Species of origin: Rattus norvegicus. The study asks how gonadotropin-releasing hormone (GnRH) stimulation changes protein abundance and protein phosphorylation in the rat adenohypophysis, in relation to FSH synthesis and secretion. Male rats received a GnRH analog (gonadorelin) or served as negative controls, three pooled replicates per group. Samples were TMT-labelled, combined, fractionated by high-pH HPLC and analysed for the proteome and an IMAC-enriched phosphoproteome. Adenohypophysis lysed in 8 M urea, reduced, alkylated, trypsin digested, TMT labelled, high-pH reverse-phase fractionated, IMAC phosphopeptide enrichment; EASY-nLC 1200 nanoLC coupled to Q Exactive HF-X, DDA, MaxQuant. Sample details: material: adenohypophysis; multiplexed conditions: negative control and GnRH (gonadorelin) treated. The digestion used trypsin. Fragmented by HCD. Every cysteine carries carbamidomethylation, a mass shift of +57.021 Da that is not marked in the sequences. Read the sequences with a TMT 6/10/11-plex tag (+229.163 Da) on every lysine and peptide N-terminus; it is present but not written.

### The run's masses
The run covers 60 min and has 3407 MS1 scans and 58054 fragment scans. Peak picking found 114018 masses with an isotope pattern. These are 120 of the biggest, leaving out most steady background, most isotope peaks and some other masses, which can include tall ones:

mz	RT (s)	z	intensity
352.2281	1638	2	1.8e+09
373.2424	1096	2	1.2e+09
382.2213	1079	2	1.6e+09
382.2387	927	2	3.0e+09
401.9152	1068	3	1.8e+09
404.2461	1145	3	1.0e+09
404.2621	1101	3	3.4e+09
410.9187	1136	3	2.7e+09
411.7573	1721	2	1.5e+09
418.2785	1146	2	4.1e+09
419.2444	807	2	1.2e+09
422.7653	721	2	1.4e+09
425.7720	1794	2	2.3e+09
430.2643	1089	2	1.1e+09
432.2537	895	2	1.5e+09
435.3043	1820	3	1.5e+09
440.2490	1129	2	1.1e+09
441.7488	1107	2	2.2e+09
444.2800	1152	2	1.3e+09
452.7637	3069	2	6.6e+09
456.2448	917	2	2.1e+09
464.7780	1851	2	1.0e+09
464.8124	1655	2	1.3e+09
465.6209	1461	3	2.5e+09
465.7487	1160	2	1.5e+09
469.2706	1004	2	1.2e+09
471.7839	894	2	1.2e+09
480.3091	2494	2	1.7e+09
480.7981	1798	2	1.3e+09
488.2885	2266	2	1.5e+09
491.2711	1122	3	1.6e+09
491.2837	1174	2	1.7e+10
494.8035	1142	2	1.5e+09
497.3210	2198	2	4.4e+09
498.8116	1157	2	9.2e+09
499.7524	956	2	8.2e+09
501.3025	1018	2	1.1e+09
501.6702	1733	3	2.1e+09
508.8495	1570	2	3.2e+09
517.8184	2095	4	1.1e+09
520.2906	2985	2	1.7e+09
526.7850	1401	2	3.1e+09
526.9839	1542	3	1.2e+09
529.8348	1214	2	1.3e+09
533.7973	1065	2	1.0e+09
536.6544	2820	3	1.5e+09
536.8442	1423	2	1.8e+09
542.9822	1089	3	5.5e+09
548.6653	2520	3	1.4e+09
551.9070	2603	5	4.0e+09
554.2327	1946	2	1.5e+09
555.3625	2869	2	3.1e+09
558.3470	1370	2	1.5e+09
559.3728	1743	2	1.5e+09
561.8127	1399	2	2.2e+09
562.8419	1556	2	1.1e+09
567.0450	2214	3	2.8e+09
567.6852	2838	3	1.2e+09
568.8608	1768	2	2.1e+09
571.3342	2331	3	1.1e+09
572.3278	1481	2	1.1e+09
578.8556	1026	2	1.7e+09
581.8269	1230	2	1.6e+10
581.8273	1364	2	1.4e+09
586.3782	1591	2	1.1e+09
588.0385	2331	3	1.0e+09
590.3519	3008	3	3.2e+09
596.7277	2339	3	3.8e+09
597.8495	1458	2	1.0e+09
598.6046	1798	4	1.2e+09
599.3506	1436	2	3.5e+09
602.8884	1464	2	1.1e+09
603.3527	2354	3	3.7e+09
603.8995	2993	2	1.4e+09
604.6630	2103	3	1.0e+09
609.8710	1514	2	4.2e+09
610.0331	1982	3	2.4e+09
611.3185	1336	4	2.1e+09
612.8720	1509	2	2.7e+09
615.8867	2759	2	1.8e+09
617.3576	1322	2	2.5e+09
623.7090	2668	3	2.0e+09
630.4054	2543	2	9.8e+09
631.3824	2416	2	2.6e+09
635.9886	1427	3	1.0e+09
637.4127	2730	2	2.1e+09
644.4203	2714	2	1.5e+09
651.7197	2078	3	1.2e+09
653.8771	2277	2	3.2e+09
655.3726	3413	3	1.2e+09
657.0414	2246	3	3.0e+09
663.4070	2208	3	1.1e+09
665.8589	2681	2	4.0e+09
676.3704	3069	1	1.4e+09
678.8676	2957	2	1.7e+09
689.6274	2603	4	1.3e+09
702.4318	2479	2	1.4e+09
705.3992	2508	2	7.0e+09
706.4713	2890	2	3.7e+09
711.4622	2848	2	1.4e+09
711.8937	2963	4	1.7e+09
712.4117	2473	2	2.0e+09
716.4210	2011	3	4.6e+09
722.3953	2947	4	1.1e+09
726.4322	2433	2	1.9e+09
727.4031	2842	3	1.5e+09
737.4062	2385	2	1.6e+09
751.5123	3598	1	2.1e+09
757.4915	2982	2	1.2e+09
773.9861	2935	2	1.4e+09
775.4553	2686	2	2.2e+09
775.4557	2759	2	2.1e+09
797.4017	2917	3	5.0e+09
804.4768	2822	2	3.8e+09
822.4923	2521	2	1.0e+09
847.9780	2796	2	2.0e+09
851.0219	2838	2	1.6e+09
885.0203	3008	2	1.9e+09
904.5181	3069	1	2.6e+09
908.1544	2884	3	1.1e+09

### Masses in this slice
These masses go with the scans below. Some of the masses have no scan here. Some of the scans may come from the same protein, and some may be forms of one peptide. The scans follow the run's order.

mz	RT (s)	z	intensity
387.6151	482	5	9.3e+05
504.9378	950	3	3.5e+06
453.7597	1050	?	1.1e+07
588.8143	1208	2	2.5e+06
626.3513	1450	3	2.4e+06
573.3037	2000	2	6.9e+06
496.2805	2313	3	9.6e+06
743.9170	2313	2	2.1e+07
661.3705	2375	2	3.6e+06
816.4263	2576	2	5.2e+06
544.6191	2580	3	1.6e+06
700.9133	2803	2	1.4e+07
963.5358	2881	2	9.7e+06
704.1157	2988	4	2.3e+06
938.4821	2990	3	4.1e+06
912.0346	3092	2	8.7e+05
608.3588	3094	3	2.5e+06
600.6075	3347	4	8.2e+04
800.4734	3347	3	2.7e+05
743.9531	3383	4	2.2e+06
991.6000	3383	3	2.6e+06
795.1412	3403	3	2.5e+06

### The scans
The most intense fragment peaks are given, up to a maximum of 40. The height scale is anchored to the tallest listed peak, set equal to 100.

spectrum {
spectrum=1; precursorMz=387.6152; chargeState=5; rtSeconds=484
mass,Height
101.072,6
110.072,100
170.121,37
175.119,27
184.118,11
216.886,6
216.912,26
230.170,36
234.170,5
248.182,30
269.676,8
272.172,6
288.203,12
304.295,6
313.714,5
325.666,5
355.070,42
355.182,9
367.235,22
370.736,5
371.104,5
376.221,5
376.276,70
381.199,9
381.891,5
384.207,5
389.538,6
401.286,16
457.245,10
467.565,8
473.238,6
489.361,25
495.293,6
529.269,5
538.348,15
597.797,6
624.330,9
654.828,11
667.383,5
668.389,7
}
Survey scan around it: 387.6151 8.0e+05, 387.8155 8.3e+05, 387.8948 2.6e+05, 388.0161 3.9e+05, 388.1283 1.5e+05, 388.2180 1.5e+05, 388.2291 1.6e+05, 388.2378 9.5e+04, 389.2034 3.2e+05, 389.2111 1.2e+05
Explained peaks: none
Suggested sequence: no peptide assigned

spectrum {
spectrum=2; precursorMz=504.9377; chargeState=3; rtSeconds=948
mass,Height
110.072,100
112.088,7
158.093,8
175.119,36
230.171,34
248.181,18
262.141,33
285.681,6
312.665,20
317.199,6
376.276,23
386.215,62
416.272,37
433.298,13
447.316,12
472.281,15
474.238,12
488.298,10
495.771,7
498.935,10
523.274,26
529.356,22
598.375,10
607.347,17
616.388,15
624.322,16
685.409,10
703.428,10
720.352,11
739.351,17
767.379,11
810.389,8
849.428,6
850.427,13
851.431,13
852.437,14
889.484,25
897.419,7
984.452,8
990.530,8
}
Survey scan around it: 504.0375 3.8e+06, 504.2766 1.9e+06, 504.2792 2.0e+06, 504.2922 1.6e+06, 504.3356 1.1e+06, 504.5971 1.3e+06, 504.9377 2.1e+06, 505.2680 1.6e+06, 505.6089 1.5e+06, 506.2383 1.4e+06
Explained peaks: immonium H = 110.072, immonium R-NH3 = 112.088, y1-NH3 = 158.093, y1 = 175.119, tag ion = 230.171, y5^2 = 262.141, y6^2 = 312.665, b1 = 317.199, y4 = 386.215, b2 = 416.272, precursor-H2O^3 = 498.935, y5 = 523.274, b3 = 529.356, b4-H2O = 598.375, b4 = 616.388, y6 = 624.322, b5-H2O = 685.409, y7 = 739.351, y8 = 810.389, b7 = 889.484, y9 = 897.419, y10 = 984.452, b8 = 990.530
Suggested sequence: SVISSADTHGGPR
Chance of being right: 0.99

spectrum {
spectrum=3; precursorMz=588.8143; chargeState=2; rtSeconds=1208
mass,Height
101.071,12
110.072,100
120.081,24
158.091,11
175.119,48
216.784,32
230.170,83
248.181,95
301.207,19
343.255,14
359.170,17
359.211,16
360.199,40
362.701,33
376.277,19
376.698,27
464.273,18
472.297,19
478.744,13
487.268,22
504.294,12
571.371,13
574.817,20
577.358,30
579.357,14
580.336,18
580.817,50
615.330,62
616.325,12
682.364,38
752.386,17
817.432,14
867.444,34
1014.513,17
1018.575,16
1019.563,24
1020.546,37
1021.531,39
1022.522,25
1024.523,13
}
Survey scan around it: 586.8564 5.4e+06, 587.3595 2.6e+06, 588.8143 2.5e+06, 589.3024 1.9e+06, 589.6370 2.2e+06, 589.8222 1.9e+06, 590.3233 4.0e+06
Explained peaks: none
Suggested sequence: no reliable match

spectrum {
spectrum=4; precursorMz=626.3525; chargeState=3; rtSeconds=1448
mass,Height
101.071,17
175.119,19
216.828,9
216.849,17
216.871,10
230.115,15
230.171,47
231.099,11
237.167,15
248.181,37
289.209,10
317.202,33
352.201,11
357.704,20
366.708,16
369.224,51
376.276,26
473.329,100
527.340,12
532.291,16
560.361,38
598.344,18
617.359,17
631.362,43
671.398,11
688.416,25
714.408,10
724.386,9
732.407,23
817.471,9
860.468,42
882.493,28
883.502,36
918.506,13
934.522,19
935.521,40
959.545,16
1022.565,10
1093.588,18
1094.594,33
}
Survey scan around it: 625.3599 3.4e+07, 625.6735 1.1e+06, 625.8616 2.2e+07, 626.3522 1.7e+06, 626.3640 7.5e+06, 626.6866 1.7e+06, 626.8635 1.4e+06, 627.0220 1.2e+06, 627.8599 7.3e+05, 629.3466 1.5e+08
Explained peaks: immonium Q = 101.071, internal TQ = 230.115, tag ion = 230.171, internal TE = 231.099, y2^2 = 237.167, y1 = 376.276, y2 = 473.329, b3 = 532.291, y3 = 560.361, b4 = 631.362, y4-NH3 = 671.398, y4 = 688.416, b5-H2O = 714.408, b5 = 732.407, y5 = 817.471, b6 = 860.468, y6 = 918.506, b7 = 959.545
Suggested sequence: QSSVTQVTEQSPK
Chance of being right: 0.95
Runners-up: SQSVTQVTEQSPK - 0.05

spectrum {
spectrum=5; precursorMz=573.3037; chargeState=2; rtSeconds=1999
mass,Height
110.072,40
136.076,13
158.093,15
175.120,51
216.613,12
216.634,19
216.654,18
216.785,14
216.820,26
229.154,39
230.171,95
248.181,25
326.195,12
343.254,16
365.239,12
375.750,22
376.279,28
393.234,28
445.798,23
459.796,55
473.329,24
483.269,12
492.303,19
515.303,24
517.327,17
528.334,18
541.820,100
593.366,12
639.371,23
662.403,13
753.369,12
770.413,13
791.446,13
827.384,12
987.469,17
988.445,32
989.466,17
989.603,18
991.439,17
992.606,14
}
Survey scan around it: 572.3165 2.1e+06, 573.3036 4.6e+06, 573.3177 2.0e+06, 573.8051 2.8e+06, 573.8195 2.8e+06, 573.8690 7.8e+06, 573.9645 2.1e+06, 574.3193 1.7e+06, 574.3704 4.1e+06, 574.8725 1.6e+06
Explained peaks: immonium Y = 136.076, y1-NH3 = 158.093, y1 = 175.120, tag ion = 230.171, a1 = 365.239, b1 = 393.234, b2 = 492.303, b3 = 639.371, y6 = 753.369, b4 = 770.413
Suggested sequence: YVFMSNR
Chance of being right: 0.98

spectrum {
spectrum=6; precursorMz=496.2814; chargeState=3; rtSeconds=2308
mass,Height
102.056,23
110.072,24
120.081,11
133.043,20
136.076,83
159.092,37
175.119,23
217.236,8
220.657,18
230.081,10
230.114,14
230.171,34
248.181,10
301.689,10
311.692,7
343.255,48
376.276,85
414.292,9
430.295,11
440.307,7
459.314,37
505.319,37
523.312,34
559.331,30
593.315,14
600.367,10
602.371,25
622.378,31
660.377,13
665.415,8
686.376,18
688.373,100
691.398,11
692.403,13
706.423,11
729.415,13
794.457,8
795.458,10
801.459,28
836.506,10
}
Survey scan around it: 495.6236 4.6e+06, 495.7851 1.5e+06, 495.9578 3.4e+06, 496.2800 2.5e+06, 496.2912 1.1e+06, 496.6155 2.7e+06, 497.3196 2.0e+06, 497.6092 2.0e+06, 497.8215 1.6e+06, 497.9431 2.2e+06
Explained peaks: immonium E = 102.056, immonium Y = 136.076, tag ion = 230.171, y1 = 376.276, y2-CH4SO = 459.314, y2 = 523.312, b3 = 559.331, y3-CH4SO = 622.378, a4 = 660.377, y3 = 686.376, b4 = 688.373, b5 = 801.459
Suggested sequence: SLEEIYM[Oxidation]K
Chance of being right: 0.95

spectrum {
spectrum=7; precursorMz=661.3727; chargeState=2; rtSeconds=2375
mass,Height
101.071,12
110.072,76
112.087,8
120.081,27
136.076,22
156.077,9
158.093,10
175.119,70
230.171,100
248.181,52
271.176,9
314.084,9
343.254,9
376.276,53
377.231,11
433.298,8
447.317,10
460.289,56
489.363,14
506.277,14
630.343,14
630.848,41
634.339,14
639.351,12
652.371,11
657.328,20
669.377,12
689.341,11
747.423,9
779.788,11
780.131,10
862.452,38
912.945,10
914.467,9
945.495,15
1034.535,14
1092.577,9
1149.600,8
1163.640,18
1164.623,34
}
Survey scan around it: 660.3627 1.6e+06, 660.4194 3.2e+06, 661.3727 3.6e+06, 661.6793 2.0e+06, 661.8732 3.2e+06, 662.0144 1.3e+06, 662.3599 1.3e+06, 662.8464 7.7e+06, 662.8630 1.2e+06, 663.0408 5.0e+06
Explained peaks: immonium Q = 101.071, immonium R-NH3 = 112.087, immonium F = 120.081, y1-NH3 = 158.093, y1 = 175.119, tag ion = 230.171, y2-NH3 = 271.176, y4 = 460.289, b2 = 506.277, b3 = 634.339, precursor-H2O^2 = 652.371, b4 = 747.423, b5 = 862.452, y8 = 945.495, b7 = 1034.535
Suggested sequence: FEQLDTAIR
Chance of being right: 0.99

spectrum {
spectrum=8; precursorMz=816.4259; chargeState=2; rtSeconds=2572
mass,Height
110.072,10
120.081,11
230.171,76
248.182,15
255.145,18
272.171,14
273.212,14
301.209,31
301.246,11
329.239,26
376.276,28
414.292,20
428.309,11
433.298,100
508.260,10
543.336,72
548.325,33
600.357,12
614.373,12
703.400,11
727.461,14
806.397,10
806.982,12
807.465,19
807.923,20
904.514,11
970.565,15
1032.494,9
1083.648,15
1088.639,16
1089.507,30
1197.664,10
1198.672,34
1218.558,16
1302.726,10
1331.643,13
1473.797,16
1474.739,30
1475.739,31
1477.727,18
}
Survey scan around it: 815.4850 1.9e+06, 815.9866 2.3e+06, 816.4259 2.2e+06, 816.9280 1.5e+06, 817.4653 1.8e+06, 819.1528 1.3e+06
Explained peaks: immonium F = 120.081, tag ion = 230.171, y2-NH3 = 255.145, y2 = 272.171, a1 = 273.212, b1 = 301.209, b2 = 414.292, b3 = 543.336, b4 = 600.357, y6 = 806.397, y8 = 1032.494, y9 = 1089.507, y10 = 1218.558, y11 = 1331.643
Suggested sequence: ALEGPENCLFPR
Chance of being right: 0.99

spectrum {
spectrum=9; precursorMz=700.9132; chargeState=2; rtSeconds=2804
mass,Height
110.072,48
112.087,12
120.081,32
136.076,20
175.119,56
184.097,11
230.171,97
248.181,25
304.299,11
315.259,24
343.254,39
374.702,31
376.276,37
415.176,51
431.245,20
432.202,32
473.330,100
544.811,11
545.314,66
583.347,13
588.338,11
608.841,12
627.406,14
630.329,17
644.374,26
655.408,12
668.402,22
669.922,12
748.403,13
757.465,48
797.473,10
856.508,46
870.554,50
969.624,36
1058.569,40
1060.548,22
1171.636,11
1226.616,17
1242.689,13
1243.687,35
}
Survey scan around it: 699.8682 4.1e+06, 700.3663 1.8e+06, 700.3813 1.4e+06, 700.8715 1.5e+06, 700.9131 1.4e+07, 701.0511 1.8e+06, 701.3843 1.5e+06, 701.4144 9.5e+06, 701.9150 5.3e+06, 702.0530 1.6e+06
Explained peaks: immonium R-NH3 = 112.087, y1 = 175.119, tag ion = 230.171, a1 = 315.259, b1 = 343.254, y3-NH3 = 415.176, y3 = 432.202, b3 = 545.314, b5 = 757.465, y7 = 856.508, b6 = 870.554, b7 = 969.624, y9 = 1058.569
Suggested sequence: ISDVLLVPCR
Chance of being right: 0.99

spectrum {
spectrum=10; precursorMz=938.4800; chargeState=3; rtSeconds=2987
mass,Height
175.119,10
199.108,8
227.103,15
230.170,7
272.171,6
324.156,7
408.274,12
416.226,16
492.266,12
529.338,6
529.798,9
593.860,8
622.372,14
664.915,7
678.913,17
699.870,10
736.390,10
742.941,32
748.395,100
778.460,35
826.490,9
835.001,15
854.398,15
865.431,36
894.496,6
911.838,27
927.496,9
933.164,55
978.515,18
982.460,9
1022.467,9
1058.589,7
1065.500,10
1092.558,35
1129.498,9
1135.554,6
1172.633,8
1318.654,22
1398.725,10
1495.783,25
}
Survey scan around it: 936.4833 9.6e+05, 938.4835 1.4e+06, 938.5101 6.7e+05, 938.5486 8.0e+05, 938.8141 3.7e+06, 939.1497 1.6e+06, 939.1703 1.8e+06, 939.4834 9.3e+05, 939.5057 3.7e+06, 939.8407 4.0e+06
Explained peaks: y1 = 175.119, internal PE-CO = 199.108, internal PE = 227.103, tag ion = 230.170, internal PEP = 324.156, b2 = 492.266, y9^2 = 529.798, y13^2 = 699.870, b4 = 736.390, y14^2 = 748.395, b5 = 865.431, b6 = 978.515, y9 = 1058.589, b7 = 1092.558, y11 = 1172.633, b9 = 1318.654, y13 = 1398.725, y14 = 1495.783
Suggested sequence: DFPFELNPEPPEGGPPGPWVLHR
Chance of being right: 0.90

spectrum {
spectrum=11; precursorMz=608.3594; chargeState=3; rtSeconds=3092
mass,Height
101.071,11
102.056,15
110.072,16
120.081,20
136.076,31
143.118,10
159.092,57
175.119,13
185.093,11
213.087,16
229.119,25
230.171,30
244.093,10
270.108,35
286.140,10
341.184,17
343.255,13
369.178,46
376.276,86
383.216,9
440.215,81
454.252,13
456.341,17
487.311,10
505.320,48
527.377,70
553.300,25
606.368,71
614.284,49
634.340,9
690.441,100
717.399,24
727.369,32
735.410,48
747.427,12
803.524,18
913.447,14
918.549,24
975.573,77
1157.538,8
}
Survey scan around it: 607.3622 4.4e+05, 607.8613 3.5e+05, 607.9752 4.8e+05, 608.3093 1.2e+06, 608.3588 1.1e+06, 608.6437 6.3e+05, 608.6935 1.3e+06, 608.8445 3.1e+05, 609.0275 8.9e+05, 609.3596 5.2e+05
Explained peaks: immonium E = 102.056, immonium Y = 136.076, internal ID = 229.119, tag ion = 230.171, internal IDG = 286.140, b1 = 343.255, y1 = 376.276, b2 = 456.341, y2-H2O = 487.311, y2 = 505.320, b3 = 527.377, y3 = 606.368, b4 = 690.441, y4-H2O = 717.399, y4 = 735.410, b5 = 803.524, b6 = 918.549, b7 = 975.573
Suggested sequence: ILAYIDGLETEK
Chance of being right: 0.99

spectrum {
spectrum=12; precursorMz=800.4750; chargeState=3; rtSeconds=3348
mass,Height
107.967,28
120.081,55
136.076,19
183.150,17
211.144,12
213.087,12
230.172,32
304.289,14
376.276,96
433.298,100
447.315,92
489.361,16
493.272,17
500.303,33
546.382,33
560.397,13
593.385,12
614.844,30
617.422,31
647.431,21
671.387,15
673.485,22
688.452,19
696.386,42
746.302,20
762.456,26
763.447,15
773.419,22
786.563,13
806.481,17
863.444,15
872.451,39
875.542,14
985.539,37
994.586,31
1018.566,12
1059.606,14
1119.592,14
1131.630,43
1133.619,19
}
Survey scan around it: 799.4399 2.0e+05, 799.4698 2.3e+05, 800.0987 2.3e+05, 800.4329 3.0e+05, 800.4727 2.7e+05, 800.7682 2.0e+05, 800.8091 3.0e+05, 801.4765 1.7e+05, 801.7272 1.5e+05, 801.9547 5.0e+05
Explained peaks: tag ion = 230.172, y1 = 376.276, y2 = 433.298, y3 = 546.382, y4 = 617.422, y5 = 688.452, b8 = 1131.630
Suggested sequence: IVM[Oxidation]LVSENPLLADAAALGK
Chance of being right: 0.90

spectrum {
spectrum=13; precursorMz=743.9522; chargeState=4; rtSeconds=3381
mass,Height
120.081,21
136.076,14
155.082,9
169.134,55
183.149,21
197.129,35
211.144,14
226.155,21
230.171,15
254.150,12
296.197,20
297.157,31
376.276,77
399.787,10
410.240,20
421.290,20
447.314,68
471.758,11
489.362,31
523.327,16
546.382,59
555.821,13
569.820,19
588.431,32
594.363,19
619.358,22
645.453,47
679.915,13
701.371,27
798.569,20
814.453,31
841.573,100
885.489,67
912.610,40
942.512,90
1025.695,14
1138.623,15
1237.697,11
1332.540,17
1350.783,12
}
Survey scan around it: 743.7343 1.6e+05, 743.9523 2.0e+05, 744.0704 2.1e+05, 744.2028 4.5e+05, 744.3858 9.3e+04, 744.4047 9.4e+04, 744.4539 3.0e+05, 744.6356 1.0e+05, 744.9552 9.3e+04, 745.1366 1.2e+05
Explained peaks: internal GP = 155.082, internal PV-CO = 169.134, internal PV = 197.129, tag ion = 230.171, internal GPV = 254.150, internal PVV = 296.197, internal PAQ = 297.157, y1 = 376.276, internal PAQL = 410.240, y6^2 = 421.290, y2 = 447.314, internal PAQLI = 523.327, y3 = 546.382, internal PAQLIA = 594.363, y4 = 645.453, b4 = 701.371, b5 = 814.453, y6 = 841.573, b6 = 885.489, y7 = 912.610, b7 = 942.512, y8 = 1025.695, b9 = 1138.623, b10 = 1237.697, b11 = 1350.783
Suggested sequence: EIDNLAGPVVLSTPAQLIAPVVVAK
Chance of being right: 0.99

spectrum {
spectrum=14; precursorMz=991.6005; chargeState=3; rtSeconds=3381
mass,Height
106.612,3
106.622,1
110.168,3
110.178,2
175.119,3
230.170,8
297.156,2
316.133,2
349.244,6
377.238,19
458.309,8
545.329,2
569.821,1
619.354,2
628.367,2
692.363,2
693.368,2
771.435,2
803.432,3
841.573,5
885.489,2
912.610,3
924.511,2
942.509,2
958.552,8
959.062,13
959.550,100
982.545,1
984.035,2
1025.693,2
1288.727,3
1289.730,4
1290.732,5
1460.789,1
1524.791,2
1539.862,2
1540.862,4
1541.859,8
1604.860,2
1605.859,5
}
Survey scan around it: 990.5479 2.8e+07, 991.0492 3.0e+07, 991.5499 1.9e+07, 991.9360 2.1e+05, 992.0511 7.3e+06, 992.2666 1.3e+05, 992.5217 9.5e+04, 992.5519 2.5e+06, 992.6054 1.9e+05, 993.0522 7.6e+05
Same neutral mass as scan 13, at another charge and at about the same time. The peaks in common include scan 13's b6, b7, y6, y7 and y8.
Explained peaks: tag ion = 230.170, y6 = 841.573, b6 = 885.489, y7 = 912.610, b7 = 942.509, y8 = 1025.693
Suggested sequence: EIDNLAGPVVLSTPAQLIAPVVVAK
Chance of being right: 0.60

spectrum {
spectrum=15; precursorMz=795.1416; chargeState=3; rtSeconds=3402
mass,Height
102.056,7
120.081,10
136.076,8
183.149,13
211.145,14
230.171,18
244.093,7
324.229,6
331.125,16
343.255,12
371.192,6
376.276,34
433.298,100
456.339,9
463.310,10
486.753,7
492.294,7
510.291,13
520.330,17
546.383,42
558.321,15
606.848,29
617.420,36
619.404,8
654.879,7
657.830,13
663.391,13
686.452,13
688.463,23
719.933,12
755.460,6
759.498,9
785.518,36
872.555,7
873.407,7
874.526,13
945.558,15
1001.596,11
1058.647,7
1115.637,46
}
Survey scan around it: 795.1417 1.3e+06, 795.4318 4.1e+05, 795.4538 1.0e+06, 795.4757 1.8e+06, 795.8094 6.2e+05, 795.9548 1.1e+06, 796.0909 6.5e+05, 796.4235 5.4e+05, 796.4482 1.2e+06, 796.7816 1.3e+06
Relative to scan 12, the neutral mass is about 16.00 Da lighter. The peaks in common include scan 12's y1, y2, y3, y4 and y5. Shifted by that mass: scan 12's b8 to 1115.637.
Explained peaks: immonium E = 102.056, internal PL-CO = 183.149, internal PL = 211.145, tag ion = 230.171, internal EN = 244.093, internal PLL = 324.229, internal SEN = 331.125, b1 = 343.255, internal LADA = 371.192, y1 = 376.276, y2 = 433.298, internal PLLAD = 510.291, y3 = 546.383, y4 = 617.420, b4 = 686.452, y5 = 688.463, y6 = 759.498, b5 = 785.518, b6 = 872.555, y7 = 874.526, y8 = 945.558, b7 = 1001.596, y9 = 1058.647, b8 = 1115.637
Suggested sequence: IVMLVSENPLLADAAALGK
Chance of being right: 0.99

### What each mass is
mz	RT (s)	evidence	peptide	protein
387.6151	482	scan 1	not assigned	-
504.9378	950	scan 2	SVISSADTHGGPR	Zfp638
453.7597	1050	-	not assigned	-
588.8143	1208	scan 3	not assigned	-
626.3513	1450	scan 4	QSSVTQVTEQSPK	Zfp638
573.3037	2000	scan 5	YVFMSNR	Zfp638
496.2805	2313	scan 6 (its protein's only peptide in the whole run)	SLEEIYM[Oxidation]K	Impact (rests on one peptide)
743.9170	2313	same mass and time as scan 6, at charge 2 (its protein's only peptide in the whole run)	SLEEIYM[Oxidation]K	Impact (rests on one peptide)
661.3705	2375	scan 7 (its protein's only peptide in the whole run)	FEQLDTAIR	Abcd2 (rests on one peptide)
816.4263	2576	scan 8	ALEGPENCLFPR	Nbea
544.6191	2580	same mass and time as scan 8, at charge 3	ALEGPENCLFPR	Nbea
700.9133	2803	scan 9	ISDVLLVPCR	Zfp638
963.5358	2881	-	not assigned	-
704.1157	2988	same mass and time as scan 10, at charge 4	DFPFELNPEPPEGGPPGPWVLHR	Scyl1
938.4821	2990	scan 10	DFPFELNPEPPEGGPPGPWVLHR	Scyl1
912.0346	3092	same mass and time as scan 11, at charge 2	ILAYIDGLETEK	Scyl1
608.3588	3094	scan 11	ILAYIDGLETEK	Scyl1
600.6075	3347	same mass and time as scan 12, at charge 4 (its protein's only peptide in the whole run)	IVM[Oxidation]LVSENPLLADAAALGK	Ankmy2 (rests on one peptide)
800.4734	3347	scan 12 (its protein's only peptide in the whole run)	IVM[Oxidation]LVSENPLLADAAALGK	Ankmy2 (rests on one peptide)
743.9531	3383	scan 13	EIDNLAGPVVLSTPAQLIAPVVVAK	Nbea
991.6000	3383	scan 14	EIDNLAGPVVLSTPAQLIAPVVVAK (uncertain)	Nbea, if the peptide is right
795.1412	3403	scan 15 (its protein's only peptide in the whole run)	IVMLVSENPLLADAAALGK	Ankmy2 (rests on one peptide)

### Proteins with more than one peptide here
- Scans 2, 4, 5 and 9: 4 peptides of Zinc finger protein 638 (Zfp638, A0ABK0LYF2). These scans cover residues 214-226, 449-461, 799-808 and 1129-1135 of its 2017 residues.
- Scans 8 and 13: 2 peptides of Neurobeachin (Nbea, A0A8I6AP41). These scans cover residues 2133-2157 and 2826-2837 of its 2956 residues. Scan 14 may belong here too.
- Scans 10 and 11: 2 peptides of N-terminal kinase-like protein (Scyl1, Q5M9F8). These scans cover residues 11-33 and 76-87 of its 807 residues.